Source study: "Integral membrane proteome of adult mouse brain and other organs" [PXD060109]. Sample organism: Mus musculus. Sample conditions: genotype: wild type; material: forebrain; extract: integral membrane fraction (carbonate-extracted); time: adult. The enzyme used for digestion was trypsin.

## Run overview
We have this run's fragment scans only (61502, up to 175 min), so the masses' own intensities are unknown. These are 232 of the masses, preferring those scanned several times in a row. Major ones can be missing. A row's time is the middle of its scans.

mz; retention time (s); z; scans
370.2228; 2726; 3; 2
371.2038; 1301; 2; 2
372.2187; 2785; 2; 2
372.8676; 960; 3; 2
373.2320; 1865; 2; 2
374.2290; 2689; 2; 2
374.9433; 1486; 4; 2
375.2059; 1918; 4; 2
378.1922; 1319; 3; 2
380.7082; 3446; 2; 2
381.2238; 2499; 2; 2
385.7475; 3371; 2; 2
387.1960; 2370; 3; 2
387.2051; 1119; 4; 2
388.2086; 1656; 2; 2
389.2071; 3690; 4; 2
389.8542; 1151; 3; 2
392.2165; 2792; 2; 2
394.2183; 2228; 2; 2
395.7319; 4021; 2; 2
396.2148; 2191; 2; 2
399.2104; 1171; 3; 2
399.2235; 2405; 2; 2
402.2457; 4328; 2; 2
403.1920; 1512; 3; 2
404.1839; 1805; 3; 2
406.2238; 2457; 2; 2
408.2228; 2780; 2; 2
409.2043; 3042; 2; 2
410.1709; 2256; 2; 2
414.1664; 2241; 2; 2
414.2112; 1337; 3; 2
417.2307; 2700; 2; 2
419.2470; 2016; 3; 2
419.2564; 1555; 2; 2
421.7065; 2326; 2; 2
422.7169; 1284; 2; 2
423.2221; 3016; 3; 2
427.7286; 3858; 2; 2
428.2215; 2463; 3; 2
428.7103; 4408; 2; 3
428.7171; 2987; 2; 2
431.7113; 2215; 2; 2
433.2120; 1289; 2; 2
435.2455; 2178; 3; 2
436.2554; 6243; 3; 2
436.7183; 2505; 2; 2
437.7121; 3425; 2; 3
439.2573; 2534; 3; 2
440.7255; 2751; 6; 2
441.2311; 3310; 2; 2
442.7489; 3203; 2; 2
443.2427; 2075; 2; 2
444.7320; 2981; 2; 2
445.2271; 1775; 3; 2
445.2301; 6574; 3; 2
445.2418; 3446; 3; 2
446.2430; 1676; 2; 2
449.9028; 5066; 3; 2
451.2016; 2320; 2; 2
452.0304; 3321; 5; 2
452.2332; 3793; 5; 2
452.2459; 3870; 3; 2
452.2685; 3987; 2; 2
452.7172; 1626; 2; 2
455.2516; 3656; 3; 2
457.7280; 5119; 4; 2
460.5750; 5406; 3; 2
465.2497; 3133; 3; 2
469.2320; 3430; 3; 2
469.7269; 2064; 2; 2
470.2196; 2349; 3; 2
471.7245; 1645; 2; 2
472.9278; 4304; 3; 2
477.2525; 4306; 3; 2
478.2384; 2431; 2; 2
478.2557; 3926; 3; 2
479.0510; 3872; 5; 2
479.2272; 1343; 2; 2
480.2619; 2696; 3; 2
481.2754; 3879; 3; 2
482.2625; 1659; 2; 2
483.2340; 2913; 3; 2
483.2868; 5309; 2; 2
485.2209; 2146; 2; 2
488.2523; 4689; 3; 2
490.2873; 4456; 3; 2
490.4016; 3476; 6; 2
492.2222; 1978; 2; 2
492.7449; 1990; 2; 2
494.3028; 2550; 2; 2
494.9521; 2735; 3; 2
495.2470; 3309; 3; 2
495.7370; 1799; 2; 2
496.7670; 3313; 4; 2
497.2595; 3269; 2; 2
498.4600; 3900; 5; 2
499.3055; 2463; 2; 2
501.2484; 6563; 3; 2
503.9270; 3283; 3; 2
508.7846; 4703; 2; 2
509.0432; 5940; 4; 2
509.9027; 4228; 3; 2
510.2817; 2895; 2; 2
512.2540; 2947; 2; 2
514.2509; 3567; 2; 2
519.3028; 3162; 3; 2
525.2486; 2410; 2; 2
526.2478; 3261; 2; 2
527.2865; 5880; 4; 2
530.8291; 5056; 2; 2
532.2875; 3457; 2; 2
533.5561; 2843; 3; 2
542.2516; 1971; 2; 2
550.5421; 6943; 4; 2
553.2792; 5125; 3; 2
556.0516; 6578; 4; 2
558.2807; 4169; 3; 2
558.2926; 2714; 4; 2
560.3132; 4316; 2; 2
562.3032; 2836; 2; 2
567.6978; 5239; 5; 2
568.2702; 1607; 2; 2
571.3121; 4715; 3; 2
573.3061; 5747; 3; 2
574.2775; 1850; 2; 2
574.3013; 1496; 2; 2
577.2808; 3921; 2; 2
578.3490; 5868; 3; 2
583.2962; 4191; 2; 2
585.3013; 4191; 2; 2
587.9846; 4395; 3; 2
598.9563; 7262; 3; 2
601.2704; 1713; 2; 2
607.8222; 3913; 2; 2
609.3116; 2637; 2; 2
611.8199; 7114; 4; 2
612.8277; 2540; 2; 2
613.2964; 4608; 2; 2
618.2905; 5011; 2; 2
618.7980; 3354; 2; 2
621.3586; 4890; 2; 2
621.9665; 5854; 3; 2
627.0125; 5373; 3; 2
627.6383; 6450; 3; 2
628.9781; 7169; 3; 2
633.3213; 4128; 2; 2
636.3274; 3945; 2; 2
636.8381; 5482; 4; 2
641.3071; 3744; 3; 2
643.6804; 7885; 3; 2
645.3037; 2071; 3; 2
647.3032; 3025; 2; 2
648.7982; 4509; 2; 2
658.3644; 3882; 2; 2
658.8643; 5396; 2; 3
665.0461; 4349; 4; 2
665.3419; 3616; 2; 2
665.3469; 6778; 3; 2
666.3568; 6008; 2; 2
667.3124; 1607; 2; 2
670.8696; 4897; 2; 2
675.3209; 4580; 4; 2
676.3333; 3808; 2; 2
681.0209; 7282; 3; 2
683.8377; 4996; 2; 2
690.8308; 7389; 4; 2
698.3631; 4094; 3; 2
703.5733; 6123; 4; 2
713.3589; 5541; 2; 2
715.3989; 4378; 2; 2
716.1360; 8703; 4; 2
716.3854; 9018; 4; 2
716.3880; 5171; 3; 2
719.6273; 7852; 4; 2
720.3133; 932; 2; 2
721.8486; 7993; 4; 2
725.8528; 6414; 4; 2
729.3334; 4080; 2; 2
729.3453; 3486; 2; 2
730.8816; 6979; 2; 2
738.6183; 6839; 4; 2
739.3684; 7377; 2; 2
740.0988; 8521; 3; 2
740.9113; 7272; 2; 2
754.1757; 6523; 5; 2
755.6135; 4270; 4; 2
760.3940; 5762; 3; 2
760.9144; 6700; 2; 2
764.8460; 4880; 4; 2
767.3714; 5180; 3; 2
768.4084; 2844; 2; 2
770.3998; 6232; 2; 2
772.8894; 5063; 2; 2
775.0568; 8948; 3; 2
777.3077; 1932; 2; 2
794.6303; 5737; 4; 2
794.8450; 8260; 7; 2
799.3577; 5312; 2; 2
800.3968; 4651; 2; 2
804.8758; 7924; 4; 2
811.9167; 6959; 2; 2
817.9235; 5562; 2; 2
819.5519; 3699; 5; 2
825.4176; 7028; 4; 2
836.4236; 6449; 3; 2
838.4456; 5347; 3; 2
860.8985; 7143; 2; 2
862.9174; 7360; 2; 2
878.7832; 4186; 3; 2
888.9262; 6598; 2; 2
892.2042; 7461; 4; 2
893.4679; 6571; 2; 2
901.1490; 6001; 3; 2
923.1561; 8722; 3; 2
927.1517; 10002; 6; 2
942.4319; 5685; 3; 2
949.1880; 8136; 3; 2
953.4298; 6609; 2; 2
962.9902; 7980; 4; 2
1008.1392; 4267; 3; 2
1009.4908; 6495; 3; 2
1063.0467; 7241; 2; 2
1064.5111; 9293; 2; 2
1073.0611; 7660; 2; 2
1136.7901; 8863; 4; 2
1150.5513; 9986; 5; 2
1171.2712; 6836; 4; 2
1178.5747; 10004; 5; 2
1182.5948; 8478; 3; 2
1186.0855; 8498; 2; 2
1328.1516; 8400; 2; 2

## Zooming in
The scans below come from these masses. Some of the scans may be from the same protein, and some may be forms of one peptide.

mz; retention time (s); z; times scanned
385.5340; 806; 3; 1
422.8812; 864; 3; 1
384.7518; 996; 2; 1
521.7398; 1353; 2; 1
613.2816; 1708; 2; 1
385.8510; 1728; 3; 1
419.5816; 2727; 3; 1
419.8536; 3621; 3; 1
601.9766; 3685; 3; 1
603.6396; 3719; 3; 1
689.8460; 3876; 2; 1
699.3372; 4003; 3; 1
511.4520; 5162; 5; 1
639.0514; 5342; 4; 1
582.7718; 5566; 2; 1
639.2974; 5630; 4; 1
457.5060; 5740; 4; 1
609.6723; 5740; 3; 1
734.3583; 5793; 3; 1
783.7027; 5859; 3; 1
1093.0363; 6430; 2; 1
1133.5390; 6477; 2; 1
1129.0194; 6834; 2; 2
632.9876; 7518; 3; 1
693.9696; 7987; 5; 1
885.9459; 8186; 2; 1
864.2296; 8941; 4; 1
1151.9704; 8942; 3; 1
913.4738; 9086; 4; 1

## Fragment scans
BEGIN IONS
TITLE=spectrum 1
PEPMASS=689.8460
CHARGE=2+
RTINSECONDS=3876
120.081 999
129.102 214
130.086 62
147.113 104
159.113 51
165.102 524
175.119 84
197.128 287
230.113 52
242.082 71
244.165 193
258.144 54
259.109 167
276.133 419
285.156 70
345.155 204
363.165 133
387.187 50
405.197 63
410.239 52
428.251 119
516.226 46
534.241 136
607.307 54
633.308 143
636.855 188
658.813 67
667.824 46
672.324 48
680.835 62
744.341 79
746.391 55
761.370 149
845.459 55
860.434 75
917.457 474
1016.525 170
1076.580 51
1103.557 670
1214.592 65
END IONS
Likeliest peptide: FQSVGVQVEEEK (99%)
Annotation:
mz,ion
120.081,imm. F
129.102,y1-18
130.086,y1-17
147.113,y1
258.144,y2-18
259.109,b2-17
276.133,b2
285.156,internal GVQ
345.155,b3-18
363.165,b3
387.187,y3-18
405.197,y3
516.226,y4-18
534.241,y4
607.307,y11-18^2+
633.308,y5
680.835,precursor-18^2+
744.341,y6-17
746.391,b7
761.370,y6
845.459,b8
860.434,y7
917.457,y8
1016.525,y9

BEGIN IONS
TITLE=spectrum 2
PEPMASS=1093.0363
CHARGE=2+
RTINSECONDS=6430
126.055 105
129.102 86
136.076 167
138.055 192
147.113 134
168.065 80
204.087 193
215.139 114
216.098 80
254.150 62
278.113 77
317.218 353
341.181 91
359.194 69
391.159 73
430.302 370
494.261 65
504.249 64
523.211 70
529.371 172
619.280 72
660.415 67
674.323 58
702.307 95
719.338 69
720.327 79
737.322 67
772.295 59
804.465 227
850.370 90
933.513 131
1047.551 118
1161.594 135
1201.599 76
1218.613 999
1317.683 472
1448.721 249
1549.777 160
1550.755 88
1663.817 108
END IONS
Likeliest peptide: LTGSYNTMVGNNEGSMVLGLK (99%)
Annotation:
mz,ion
129.102,y1-18
136.076,imm. Y
147.113,y1
215.139,b2
216.098,internal NT
254.150,b3-18
278.113,internal YN
317.218,y3
341.181,b4-18
359.194,b4
430.302,y4
504.249,b5-18
529.371,y5
660.415,y6
719.338,b7-18
720.327,b7-17
804.465,y8
850.370,b8-18
933.513,y9
1047.551,y10
1161.594,y11
1201.599,y12-17
1218.613,y12
1317.683,y13
1448.721,y14
1549.777,y15
1663.817,y16

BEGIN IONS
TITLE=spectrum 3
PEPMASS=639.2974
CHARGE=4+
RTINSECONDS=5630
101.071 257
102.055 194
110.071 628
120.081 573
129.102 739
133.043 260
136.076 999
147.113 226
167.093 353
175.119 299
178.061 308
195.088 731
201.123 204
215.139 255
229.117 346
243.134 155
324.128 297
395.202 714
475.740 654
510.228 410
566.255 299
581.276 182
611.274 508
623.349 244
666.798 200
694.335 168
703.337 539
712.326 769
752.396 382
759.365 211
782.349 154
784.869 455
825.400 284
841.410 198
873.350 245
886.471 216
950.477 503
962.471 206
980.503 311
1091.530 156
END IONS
Likeliest peptide: GHELEFC(cam)LYGKEEHLTTN(deam)GYR (99%)
Annotation:
mz,ion
102.055,imm. E
110.071,imm. H
120.081,imm. F
133.043,imm. C(cam)
136.076,imm. Y
167.093,a2
175.119,y1
195.088,b2
215.139,internal LT
243.134,internal EL
324.128,b3
395.202,y3
510.228,y4
566.255,b5
611.274,y5
694.335,y12-18^2+
703.337,y12^2+
712.326,y6
784.869,y13^2+
825.400,y7
841.410,y14^2+
873.350,b7
962.471,y8

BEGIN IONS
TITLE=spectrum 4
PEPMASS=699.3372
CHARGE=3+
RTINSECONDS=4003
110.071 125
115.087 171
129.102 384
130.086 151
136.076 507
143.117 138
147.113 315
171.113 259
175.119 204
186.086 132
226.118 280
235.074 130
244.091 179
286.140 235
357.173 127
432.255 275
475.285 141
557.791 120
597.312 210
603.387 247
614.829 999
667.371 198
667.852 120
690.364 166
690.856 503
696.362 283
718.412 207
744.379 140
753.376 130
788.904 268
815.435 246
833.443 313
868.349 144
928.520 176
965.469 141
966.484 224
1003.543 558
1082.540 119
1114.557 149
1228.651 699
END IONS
Likeliest peptide: LGDSM(ox)ANYPQGLDDKTNIK (99%)
Annotation:
mz,ion
129.102,y1-18
130.086,y1-17
136.076,imm. Y
143.117,a2
147.113,y1
171.113,b2
186.086,internal AN
226.118,internal PQ
235.074,internal SM(ox)
286.140,b3
475.285,y4
557.791,y10-17^2+
603.387,y5
614.829,y11^2+
696.362,y12^2+
718.412,y6
744.379,y13-18^2+
753.376,y13^2+
788.904,y14^2+
815.435,y7-18
833.443,y7
868.349,b8
928.520,y8-18
1003.543,y9
1228.651,y11

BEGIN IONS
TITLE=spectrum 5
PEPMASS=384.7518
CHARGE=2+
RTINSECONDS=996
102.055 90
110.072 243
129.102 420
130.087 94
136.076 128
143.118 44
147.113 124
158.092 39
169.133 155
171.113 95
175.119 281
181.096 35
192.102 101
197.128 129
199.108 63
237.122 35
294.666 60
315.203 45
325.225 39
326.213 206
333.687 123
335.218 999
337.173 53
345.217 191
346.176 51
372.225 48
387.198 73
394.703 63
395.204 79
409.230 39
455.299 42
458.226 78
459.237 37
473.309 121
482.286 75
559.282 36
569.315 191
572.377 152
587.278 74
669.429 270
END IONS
Likeliest peptide: VPVKPTK (90%)
Annotation:
mz,ion
129.102,y1-18
130.087,y1-17
147.113,y1
169.133,a2
171.113,internal PT-28
181.096,internal PT-18
197.128,b2
199.108,internal PT
325.225,internal PVK
326.213,y6-18^2+
335.218,y6^2+
345.217,y3
455.299,y4-18
473.309,y4
572.377,y5
669.429,y6

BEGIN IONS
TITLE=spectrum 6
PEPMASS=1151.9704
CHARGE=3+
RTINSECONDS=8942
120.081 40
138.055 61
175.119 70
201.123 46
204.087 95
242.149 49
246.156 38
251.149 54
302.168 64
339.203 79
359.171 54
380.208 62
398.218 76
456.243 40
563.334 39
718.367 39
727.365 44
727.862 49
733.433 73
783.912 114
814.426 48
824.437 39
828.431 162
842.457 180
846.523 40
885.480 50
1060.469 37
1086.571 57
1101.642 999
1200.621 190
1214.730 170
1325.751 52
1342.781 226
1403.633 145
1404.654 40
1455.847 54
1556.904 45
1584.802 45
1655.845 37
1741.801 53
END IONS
Likeliest peptide: HIFPVTFPFNPSSLALETIQIPASLGLGFIAR (99%)
Annotation:
mz,ion
120.081,imm. F
175.119,y1
201.123,internal VT
242.149,internal IQ
246.156,y2
251.149,b2
339.203,internal QIP
359.171,internal PFN
380.208,b3-18
398.218,b3
456.243,internal PSSLA
563.334,y5
727.365,b13-18^2+
727.862,b13-17^2+
733.433,y7
783.912,b14-18^2+
824.437,b7-18
828.431,b15^2+
842.457,b7
846.523,y8
1086.571,b9
1101.642,y11
1200.621,b10
1214.730,y12
1325.751,y13-17
1342.781,y13
1455.847,y14
1556.904,y15
1584.802,b14
1655.845,b15

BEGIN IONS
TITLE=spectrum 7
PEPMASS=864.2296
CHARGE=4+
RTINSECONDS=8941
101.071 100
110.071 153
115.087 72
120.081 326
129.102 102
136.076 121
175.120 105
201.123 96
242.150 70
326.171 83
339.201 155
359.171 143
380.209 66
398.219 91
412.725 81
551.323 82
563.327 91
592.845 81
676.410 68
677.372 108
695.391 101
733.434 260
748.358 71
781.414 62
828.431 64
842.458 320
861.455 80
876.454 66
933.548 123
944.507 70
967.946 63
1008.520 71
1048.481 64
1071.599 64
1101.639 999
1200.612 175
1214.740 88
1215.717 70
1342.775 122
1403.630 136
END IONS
The same neutral mass as scan 6, at another charge and at about the same time. Recurring here: that scan's b10, b15^2+, y1, y5, y7, y11, y12 and y13.
Likeliest peptide: HIFPVTFPFNPSSLALETIQIPASLGLGFIAR (90%)
Annotation:
mz,ion
101.071,imm. Q
110.071,imm. H
120.081,imm. F
175.120,y1
201.123,internal VT
242.150,internal IQ
339.201,internal QIP
359.171,internal PFN
380.209,b3-18
398.219,b3
412.725,b7-18^2+
551.323,y11^2+
563.327,y5
676.410,y6
677.372,b6-18
695.391,b6
733.434,y7
828.431,b15^2+
842.458,b7
876.454,b16-17^2+
933.548,y9
1101.639,y11
1200.612,b10
1214.740,y12
1342.775,y13

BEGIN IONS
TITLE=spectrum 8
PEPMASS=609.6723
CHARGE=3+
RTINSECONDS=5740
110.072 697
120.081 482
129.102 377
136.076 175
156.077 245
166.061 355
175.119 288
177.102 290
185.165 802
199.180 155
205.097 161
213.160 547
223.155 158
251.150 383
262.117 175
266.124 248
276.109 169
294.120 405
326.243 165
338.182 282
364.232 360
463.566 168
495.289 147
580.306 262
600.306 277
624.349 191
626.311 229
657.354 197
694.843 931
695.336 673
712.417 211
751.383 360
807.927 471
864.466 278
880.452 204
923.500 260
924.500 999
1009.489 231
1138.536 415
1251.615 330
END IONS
Likeliest peptide: VLLLHLEEGKDLEYR (99%)
Annotation:
mz,ion
110.072,imm. H
136.076,imm. Y
175.119,y1
185.165,a2
213.160,b2
223.155,internal LH-28
251.150,internal LH
326.243,b3
338.182,y2
364.232,internal LLH
580.306,y4
624.349,b11^2+
626.311,y10^2+
694.843,y11^2+
695.336,y5
751.383,y12^2+
807.927,y13^2+
864.466,y14^2+
880.452,y7
1009.489,y8
1138.536,y9
1251.615,y10

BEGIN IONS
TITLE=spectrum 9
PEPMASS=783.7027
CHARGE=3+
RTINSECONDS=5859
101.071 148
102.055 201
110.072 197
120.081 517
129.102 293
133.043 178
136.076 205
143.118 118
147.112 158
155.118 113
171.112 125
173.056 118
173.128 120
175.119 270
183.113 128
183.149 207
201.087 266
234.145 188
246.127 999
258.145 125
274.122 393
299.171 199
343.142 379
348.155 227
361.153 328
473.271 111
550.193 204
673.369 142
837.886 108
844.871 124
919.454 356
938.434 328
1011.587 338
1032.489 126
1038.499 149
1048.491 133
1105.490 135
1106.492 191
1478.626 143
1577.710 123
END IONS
Likeliest peptide: C(cam)LSIGIQVDDAEEPEKMAESK (90%)
Annotation:
mz,ion
101.071,imm. Q
102.055,imm. E
129.102,y1-18
133.043,a1
143.118,internal IG-28
147.112,y1
171.112,internal IG
201.087,internal AE
234.145,y2
246.127,a2
258.145,internal EK
274.122,b2
299.171,internal GIQ
343.142,b3-18
361.153,b3
844.871,y15-17^2+
919.454,y8
938.434,y17^2+
1038.499,y19^2+
1048.491,y9
1478.626,y13
1577.710,y14

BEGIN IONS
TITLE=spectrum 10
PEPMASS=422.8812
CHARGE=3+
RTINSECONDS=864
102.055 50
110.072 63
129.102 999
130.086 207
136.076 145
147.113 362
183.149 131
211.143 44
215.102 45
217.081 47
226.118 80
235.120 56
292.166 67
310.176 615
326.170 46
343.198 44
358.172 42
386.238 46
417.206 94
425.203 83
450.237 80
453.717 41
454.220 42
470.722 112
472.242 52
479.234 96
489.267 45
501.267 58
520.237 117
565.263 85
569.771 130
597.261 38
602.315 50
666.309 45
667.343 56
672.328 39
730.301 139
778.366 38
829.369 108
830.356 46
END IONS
Likeliest peptide: KVDEQNKDYK (99%)
Annotation:
mz,ion
102.055,imm. E
129.102,y1-18
130.086,y1-17
136.076,imm. Y
147.113,y1
211.143,b2-17
215.102,internal VD
292.166,y2-18
310.176,y2
326.170,b3-17
343.198,b3
358.172,internal NKD
417.206,precursor-17^3+
425.203,y3
453.717,y7-18^2+
454.220,y7-18^2+ M+1
470.722,b8-17^2+
472.242,b4
479.234,b8^2+
520.237,y8^2+
569.771,y9^2+
667.343,y5
778.366,y6-17

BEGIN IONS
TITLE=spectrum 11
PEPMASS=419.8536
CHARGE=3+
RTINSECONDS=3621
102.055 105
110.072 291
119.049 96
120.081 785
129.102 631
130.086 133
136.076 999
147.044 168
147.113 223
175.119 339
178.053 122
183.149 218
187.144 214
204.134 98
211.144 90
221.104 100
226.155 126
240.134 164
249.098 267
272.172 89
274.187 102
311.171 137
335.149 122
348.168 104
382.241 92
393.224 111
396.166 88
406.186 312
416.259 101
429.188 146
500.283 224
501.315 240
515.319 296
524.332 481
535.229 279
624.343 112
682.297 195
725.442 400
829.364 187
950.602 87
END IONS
Likeliest peptide: YQHFFEAC(cam)R (99%)
Annotation:
mz,ion
102.055,imm. E
110.072,imm. H
120.081,imm. F
136.076,imm. Y
175.119,y1
335.149,y2
406.186,y3
429.188,b3
535.229,y4
682.297,y5
829.364,y6

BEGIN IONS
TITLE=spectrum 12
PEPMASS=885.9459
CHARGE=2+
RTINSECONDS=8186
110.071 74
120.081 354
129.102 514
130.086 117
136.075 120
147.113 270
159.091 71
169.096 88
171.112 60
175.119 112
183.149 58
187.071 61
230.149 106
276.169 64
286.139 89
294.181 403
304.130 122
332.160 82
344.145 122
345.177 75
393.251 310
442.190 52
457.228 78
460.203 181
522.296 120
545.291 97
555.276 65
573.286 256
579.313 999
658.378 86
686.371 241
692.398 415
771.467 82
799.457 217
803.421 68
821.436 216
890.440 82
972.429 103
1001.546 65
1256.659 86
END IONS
Likeliest peptide: TKDDIIIC(triox)EIGEVFK (90%)
Annotation:
mz,ion
120.081,imm. F
129.102,y1-18
130.086,y1-17
147.113,y1
171.112,internal IG
187.071,internal GE
230.149,b2
276.169,y2-18
286.139,internal GEV
294.181,y2
344.145,internal DDI
345.177,b3
393.251,y3
442.190,b4-18
457.228,internal DDII
460.203,b4
522.296,y4
545.291,a5
555.276,b5-18
573.286,b5
579.313,y5
658.378,a6
686.371,b6
692.398,y6
799.457,b7
803.421,y7-18
821.436,y7
972.429,y8

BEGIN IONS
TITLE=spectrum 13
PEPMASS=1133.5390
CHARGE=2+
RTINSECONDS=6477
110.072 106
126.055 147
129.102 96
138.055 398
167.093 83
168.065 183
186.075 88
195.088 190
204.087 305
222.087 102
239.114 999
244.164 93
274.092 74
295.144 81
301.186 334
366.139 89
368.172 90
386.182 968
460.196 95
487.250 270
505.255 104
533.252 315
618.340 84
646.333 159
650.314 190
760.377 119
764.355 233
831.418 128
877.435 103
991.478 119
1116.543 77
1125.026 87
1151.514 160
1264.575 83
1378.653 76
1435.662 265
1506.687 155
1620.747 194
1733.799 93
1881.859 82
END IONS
Likeliest peptide: THFFLNAGNLC(cam)NLNYGEGPK (99%)
Annotation:
mz,ion
110.072,imm. H
129.102,y1-18
239.114,b2
244.164,y2
295.144,internal FF
301.186,y3
368.172,b3-18
386.182,b3
487.250,y5
505.255,a4
533.252,b4
618.340,a5
646.333,b5
650.314,y6
760.377,b6
764.355,y7
831.418,b7
877.435,y8
991.478,y9
1125.026,precursor-17^2+
1151.514,y10
1378.653,y12
1435.662,y13
1506.687,y14
1620.747,y15
1733.799,y16

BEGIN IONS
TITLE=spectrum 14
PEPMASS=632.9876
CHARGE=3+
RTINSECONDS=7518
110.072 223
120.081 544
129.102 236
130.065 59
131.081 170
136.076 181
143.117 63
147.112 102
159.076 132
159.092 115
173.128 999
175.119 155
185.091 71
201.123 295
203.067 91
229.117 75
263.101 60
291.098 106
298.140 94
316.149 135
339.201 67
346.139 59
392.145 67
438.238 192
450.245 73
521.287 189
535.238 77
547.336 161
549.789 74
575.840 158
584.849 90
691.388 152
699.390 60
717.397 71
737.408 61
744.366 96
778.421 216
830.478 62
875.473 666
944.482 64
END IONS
Likeliest peptide: SLDSLDPAGLLTS(ph)PKFR (90%); SLDSLDPAGLLT(ph)SPKFR (10%)
Annotation (best match):
mz,ion
120.081,imm. F
173.128,a2
175.119,y1
201.123,b2
203.067,internal DS
229.117,internal LD
298.140,b3-18
316.149,b3
339.201,internal PAGL
547.336,y4
549.789,y9^2+
584.849,y11-98^2+
717.397,y6-98

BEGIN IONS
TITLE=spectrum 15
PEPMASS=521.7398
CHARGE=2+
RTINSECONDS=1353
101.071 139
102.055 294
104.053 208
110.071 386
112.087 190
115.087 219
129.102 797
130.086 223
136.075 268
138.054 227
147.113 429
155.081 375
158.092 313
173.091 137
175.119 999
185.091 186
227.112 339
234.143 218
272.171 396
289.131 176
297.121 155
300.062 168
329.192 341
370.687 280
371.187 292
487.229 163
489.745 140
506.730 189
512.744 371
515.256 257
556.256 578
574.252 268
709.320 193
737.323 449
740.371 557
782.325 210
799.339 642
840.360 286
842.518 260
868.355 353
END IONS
Likeliest peptide: SRNESYMR (99%)
Annotation:
mz,ion
102.055,imm. E
104.053,imm. M
112.087,imm. R-17
136.075,imm. Y
158.092,y1-17
175.119,y1
227.112,b2-17
289.131,y2-17
487.229,b4
512.744,precursor-18^2+
556.256,y4
574.252,b5
737.323,b6
782.325,y6-17
799.339,y6
868.355,b7

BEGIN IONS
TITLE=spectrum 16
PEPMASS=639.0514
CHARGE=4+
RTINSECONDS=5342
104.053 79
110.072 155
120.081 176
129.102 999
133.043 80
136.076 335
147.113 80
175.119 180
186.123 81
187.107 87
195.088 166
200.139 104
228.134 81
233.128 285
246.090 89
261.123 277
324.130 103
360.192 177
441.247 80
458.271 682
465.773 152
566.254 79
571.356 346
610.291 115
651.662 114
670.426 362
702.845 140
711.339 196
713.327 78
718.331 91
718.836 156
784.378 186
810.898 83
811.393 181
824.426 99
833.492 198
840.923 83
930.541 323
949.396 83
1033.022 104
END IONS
Compared with scan 3, this peptide measures about 0.98 Da lighter. Recurring here: that scan's b2, b3, b5 and y1. Shifted by that mass, divided by the ion's charge: that scan's y5 to 610.291, y6 to 711.339, y7 to 824.426, y12^2+ to 702.845, y13^2+ to 784.378.
Likeliest peptide: GHELEFC(cam)LYGKEEHLTTNGYR (99%)
Annotation:
mz,ion
110.072,imm. H
120.081,imm. F
133.043,imm. C(cam)
136.076,imm. Y
175.119,y1
195.088,b2
324.130,b3
566.254,b5
610.291,y5
702.845,y12^2+
711.339,y6
713.327,b6
784.378,y13^2+
824.426,y7
840.923,y14^2+

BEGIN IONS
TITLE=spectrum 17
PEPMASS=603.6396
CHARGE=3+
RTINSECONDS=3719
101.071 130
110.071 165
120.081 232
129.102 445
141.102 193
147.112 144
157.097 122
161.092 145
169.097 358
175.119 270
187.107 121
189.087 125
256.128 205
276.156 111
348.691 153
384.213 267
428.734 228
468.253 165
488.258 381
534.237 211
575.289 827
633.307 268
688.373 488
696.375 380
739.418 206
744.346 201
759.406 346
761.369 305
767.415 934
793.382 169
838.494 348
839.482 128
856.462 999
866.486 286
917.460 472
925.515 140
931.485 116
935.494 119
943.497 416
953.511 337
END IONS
Against scan 1, this peptide measures about 430.22 Da heavier. The peaks in common include that scan's y1, y4, y5, y6 and y8. Moved by the same mass: scan 1's b3 to 793.382 (b7 here).
Likeliest peptide: TSNKFQSVGVQVEEEK (99%)
Annotation:
mz,ion
101.071,imm. Q
120.081,imm. F
129.102,y1-18
147.112,y1
161.092,a2
189.087,b2
276.156,y2
534.237,y4
633.307,y5
744.346,y6-17
761.369,y6
793.382,b7
917.460,y8

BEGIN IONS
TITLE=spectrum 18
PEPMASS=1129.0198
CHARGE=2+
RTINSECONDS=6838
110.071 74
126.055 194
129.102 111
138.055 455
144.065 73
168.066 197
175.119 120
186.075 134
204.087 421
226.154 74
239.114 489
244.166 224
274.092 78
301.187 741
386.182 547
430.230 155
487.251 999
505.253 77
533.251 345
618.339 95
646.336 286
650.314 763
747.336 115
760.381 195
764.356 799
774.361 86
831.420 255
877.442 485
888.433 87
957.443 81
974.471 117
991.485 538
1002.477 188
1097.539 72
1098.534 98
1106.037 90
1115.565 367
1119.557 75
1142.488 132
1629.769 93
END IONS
Compared with scan 13, the neutral mass is about 9.04 Da lighter. Shared peaks include scan 13's b7, y2, y3, y5, y6, y7, y8 and y9. Shifted by that mass: that scan's y10 to 1142.488.
Likeliest peptide: THFFLNAGNLC(triox)NLNYGEGPK (90%)
Annotation:
mz,ion
110.071,imm. H
129.102,y1-18
226.154,y2-18
239.114,b2
244.166,y2
301.187,y3
386.182,b3
430.230,y4
487.251,y5
505.253,a4
533.251,b4
618.339,a5
646.336,b5
650.314,y6
760.381,b6
764.356,y7
831.420,b7
877.442,y8
888.433,b8
991.485,y9
1002.477,b9
1098.534,b10-17
1115.565,b10
1142.488,y10

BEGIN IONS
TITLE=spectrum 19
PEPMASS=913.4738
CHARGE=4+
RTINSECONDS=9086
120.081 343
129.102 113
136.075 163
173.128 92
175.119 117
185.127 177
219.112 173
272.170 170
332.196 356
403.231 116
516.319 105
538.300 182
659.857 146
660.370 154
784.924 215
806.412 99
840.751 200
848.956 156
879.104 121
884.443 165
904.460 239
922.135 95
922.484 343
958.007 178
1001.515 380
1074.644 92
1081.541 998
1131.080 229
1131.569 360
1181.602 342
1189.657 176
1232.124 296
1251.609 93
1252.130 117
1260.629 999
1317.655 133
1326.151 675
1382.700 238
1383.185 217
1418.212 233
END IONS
Likeliest peptide: GAVGSLALFALMGTTVC(cam)SAFQHLGWIRPGLGYGSR (99%)
Annotation:
mz,ion
120.081,imm. F
136.075,imm. Y
175.119,y1
185.127,internal LA
219.112,internal FA
332.196,internal ALF
403.231,internal ALFA
538.300,y10^2+
659.857,y12^2+
784.924,y14^2+
806.412,y8
840.751,y23^3+
848.956,y15^2+
884.443,y24^3+
922.135,y25^3+
922.484,y16^2+
958.007,y17^2+
1001.515,y18^2+
1081.541,y19^2+
1131.080,y20^2+
1181.602,y21^2+
1232.124,y22^2+
1251.609,y23-18^2+
1252.130,y23-17^2+
1260.629,y23^2+
1317.655,y24-17^2+
1326.151,y24^2+
1382.700,y25^2+
1418.212,y26^2+

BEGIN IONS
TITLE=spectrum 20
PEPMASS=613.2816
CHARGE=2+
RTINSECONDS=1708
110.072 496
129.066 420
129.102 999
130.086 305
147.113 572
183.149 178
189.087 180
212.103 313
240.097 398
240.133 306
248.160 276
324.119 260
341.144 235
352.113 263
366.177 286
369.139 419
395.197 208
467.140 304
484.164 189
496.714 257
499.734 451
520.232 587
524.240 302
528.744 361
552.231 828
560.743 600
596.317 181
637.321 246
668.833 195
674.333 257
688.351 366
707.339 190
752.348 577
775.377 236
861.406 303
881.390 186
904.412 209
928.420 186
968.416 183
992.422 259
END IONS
Likeliest peptide: ASVNM(ox)DQAM(ox)VK (90%)
Annotation:
mz,ion
129.102,y1-18
130.086,y1-17
147.113,y1
240.133,b3-18
707.339,y6
968.416,y8

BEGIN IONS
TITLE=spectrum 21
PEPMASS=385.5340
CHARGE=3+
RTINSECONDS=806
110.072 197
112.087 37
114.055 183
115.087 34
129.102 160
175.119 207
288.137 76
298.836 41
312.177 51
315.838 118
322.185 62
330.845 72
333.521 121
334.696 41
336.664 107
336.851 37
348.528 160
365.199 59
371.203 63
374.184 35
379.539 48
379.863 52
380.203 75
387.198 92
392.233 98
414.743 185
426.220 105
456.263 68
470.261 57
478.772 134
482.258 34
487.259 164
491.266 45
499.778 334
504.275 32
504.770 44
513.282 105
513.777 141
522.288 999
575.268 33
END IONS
Likeliest peptide: QEKETLNHR (85%)
Annotation:
mz,ion
110.072,imm. H
112.087,imm. R-17
175.119,y1
312.177,y2
365.199,b6^2+
379.539,precursor-18^3+
379.863,precursor-17^3+
426.220,y3
504.770,y8-18^2+
513.777,y8^2+
522.288,y4-17

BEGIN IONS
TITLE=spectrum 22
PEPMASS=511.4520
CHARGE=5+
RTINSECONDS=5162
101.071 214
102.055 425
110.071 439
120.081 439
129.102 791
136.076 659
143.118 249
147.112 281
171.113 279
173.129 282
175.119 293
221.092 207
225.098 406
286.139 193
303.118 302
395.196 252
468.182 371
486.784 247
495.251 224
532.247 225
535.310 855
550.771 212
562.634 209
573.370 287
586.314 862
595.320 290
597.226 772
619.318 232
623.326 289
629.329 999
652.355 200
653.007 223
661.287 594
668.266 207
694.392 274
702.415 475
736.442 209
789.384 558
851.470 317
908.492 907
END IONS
Likeliest peptide: SHENEAEALRGEIQSLKEENNR (99%)
Annotation:
mz,ion
101.071,imm. Q
102.055,imm. E
110.071,imm. H
175.119,y1
225.098,b2
395.196,y6^2+
468.182,b4
495.251,y8^2+
532.247,y4
550.771,y9-17^2+
562.634,y14^3+
586.314,y15^3+
597.226,b5
629.329,y16^3+
653.007,y17^3+
661.287,y5
668.266,b6
789.384,y6

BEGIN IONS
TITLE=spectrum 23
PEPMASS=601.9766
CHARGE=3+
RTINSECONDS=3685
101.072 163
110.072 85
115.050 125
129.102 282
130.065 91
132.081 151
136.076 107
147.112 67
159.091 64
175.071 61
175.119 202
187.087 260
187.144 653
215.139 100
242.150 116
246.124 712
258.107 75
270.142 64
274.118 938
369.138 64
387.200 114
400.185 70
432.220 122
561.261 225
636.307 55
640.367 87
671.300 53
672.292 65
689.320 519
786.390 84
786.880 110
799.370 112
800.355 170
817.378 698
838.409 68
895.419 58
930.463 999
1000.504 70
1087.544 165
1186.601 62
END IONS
Likeliest peptide: TIQSSTVSSC(cam)ITTYKK (90%)
Annotation:
mz,ion
101.072,imm. Q
129.102,y1-18
136.076,imm. Y
147.112,y1
187.144,a2
215.139,b2
640.367,y5
786.390,b8-18
786.880,y14-17^2+
1000.504,y8
1087.544,y9
1186.601,y10
Further peaks fit a co-eluting peptide: SWLQQEQER, 2+, precursor 602.29. Ions: y1 175.119, b2 274.118, b3 387.200, y3 432.220, y4 561.261, y5 689.320, y6 817.378, y7 930.463

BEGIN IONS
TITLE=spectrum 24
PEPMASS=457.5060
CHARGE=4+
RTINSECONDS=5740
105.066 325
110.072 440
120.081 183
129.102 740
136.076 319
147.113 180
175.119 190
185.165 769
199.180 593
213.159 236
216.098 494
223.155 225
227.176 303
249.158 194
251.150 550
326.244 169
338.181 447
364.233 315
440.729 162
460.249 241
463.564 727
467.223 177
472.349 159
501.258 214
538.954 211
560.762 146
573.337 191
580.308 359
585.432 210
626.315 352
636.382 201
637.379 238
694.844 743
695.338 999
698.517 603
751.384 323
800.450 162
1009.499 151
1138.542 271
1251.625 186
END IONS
Same neutral mass as scan 8, at another charge and at about the same time. Shared peaks include that scan's y4, y5, y8, y9, y10, y10^2+, y11^2+ and y12^2+.
Likeliest peptide: VLLLHLEEGKDLEYR (99%)
Annotation:
mz,ion
110.072,imm. H
136.076,imm. Y
175.119,y1
185.165,a2
199.180,internal LL-28
213.159,b2
223.155,internal LH-28
227.176,internal LL
251.150,internal LH
326.244,b3
338.181,y2
364.233,internal LLH
440.729,y7^2+
463.564,y11^3+
467.223,y3
501.258,y12^3+
538.954,y13^3+
560.762,y9-18^2+
580.308,y4
626.315,y10^2+
694.844,y11^2+
695.338,y5
751.384,y12^2+
1009.499,y8
1138.542,y9
1251.625,y10

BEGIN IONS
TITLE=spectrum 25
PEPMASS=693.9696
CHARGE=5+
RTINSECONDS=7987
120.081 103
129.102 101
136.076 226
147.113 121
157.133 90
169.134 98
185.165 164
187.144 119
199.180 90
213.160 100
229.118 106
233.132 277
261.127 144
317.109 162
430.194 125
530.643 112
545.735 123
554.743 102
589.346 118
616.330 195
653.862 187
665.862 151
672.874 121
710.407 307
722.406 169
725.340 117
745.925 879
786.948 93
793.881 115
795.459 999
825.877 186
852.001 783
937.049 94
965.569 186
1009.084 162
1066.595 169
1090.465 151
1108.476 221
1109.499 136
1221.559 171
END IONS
Likeliest peptide: M(ox)LEGPHYYTILDSGGIIVAIEHSNRPINVIK (99%)
Annotation:
mz,ion
129.102,y1-18
136.076,imm. Y
147.113,y1
185.165,internal IV-28
213.160,internal IV
229.118,internal LD
233.132,a2
261.127,b2
317.109,internal DSGG
530.643,y14^3+
545.735,b9-18^2+
554.743,b9^2+
589.346,y10^2+
653.862,y11^2+
710.407,y12^2+
725.340,b12^2+
745.925,y13^2+
786.948,y14-17^2+
795.459,y14^2+
825.877,b15^2+
852.001,y15^2+
937.049,y17^2+
965.569,y18^2+
1009.084,y19^2+
1066.595,y20^2+
1090.465,b9-18
1108.476,b9
1221.559,b10

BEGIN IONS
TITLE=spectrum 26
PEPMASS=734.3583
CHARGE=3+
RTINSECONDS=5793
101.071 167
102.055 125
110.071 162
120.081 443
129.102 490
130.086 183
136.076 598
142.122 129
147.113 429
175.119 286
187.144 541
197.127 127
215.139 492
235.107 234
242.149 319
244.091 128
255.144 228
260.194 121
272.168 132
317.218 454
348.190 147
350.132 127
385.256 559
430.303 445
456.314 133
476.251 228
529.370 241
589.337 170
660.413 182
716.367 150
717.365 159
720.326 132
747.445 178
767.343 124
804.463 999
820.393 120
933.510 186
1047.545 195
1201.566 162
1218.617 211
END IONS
Against scan 2, this peptide measures about 16.00 Da heavier. The peaks in common include scan 2's y3, y4, y5, y6, y8, y9, y10 and y12.
Likeliest peptide: LTGSYNTM(ox)VGNNEGSMVLGLK (99%)
Annotation:
mz,ion
102.055,imm. E
129.102,y1-18
130.086,y1-17
136.076,imm. Y
147.113,y1
187.144,a2
197.127,b2-18
215.139,b2
244.091,internal NE
260.194,y2
317.218,y3
430.303,y4
529.370,y5
660.413,y6
720.326,b7-17
747.445,y7
804.463,y8
933.510,y9
1047.545,y10
1218.617,y12

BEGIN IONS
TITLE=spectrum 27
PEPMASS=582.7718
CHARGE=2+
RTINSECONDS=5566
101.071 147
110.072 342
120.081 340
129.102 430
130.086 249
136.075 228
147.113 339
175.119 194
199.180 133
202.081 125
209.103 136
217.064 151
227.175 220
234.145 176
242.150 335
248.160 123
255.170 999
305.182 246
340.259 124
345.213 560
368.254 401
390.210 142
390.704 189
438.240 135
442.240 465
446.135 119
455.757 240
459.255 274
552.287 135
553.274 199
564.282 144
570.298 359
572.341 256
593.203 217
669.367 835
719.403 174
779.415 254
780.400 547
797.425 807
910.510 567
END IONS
Likeliest peptide: C(cam)TSN(-nh3)FLNPTK (70%)
Annotation:
mz,ion
120.081,imm. F
129.102,y1-18
130.086,y1-17
147.113,y1
248.160,y2
345.213,y3
446.135,b4
459.255,y4
572.341,y5
593.203,b5
719.403,y6

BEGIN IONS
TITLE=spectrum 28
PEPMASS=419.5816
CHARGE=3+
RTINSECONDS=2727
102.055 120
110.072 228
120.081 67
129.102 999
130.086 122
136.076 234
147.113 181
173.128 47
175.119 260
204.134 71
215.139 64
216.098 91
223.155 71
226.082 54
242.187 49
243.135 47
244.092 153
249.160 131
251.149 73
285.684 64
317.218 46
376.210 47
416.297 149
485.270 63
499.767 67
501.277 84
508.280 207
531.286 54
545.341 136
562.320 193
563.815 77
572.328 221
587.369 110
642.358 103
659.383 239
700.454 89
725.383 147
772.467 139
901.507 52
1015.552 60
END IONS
Likeliest peptide: LKNELNELRK (99%)
Annotation:
mz,ion
102.055,imm. E
129.102,y1-18
130.086,y1-17
147.113,y1
242.187,b2
416.297,y3
485.270,b4
499.767,y8-17^2+
508.280,y8^2+
545.341,y4
563.815,y9-17^2+
572.328,y9^2+
642.358,y5-17
659.383,y5
772.467,y6
901.507,y7
1015.552,y8

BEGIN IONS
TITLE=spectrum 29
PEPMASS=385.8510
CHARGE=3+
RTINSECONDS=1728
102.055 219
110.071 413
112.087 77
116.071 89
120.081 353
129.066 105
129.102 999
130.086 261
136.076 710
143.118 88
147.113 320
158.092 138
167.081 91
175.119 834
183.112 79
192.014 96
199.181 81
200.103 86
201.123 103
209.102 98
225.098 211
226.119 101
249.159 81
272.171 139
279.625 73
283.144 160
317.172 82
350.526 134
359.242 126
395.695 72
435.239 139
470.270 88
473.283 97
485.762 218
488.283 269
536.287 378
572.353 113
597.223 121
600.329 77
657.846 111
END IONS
Relative to scan 22, this peptide measures about 1397.69 Da lighter. The peaks in common include scan 22's b2, b5 and y1.
Likeliest peptide: SHENEAEALR (99%)
Annotation:
mz,ion
102.055,imm. E
110.071,imm. H
112.087,imm. R-17
158.092,y1-17
175.119,y1
225.098,b2
359.242,y3
470.270,y4-18
488.283,y4
597.223,b5

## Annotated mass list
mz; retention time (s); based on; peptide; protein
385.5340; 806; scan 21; QEKETLNHR; Myo5a
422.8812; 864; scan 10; KVDEQNKDYK; Myo5a
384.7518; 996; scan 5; VPVKPTK; Myo5a
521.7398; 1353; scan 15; SRNESYMR; Dlgap1
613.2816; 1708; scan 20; ASVNM(ox)DQAM(ox)VK; Dlgap1
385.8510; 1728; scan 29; SHENEAEALR; Myo5a
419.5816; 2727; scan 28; LKNELNELRK; Myo5a
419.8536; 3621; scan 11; YQHFFEAC(cam)R; Arhgef9
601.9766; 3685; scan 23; TIQSSTVSSC(cam)ITTYKK; a variant or close relative of Dlgap1
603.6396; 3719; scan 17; TSNKFQSVGVQVEEEK; Dlgap1
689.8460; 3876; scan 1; FQSVGVQVEEEK; Dlgap1
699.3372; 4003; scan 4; LGDSM(ox)ANYPQGLDDKTNIK; Nrn1
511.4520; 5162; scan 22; SHENEAEALRGEIQSLKEENNR; Myo5a
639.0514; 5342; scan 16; GHELEFC(cam)LYGKEEHLTTNGYR; Sort1
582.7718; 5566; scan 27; C(cam)TSN(-nh3)FLNPTK (uncertain); Sort1, if the peptide is right
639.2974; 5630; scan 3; GHELEFC(cam)LYGKEEHLTTN(deam)GYR; Sort1
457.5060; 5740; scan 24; VLLLHLEEGKDLEYR; Myo5a
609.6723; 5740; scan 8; VLLLHLEEGKDLEYR; Myo5a
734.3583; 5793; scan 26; LTGSYNTM(ox)VGNNEGSMVLGLK; Samm50
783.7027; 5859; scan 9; C(cam)LSIGIQVDDAEEPEKMAESK; Dlgap1
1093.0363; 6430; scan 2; LTGSYNTMVGNNEGSMVLGLK; Samm50
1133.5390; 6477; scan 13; THFFLNAGNLC(cam)NLNYGEGPK; Samm50
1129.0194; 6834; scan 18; THFFLNAGNLC(triox)NLNYGEGPK; Samm50
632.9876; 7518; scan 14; SLDSLDPAGLLTS(ph)PKFR (site uncertain); Dlgap1
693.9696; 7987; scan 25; M(ox)LEGPHYYTILDSGGIIVAIEHSNRPINVIK; Sort1
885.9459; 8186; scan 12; TKDDIIIC(triox)EIGEVFK; Samm50
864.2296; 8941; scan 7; HIFPVTFPFNPSSLALETIQIPASLGLGFIAR; Myo5a
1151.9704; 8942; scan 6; HIFPVTFPFNPSSLALETIQIPASLGLGFIAR; Myo5a
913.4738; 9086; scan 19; GAVGSLALFALMGTTVC(cam)SAFQHLGWIRPGLGYGSR; Mgst3

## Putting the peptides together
- Scans 1, 9, 14, 15, 17, 20 and 23: 7 peptides of Disks large-associated protein 1 (Dlgap1, Q9D415) or of its close relatives.
- Scans 2, 12, 13, 18 and 26: 3 peptides of Sorting and assembly machinery component 50 homolog (Samm50, Q8BGH2). These scans cover residues 58-72, 128-148 and 393-412 of its 469 residues.
- Scans 3, 16 and 25: 2 peptides of Sortilin (Sort1, Q6PHU5). These scans cover residues 516-546 and 694-714 of its 825 residues. Scan 27 may belong here too.
- Scans 5, 6, 7, 8, 10, 21, 22, 24, 28 and 29: 8 peptides of Unconventional myosin-Va (Myo5a, Q99104). These scans cover residues 37-51, 615-621, 935-944, 1036-1044, 1218-1227, 1332-1353 and 1821-1852 of its 1853 residues.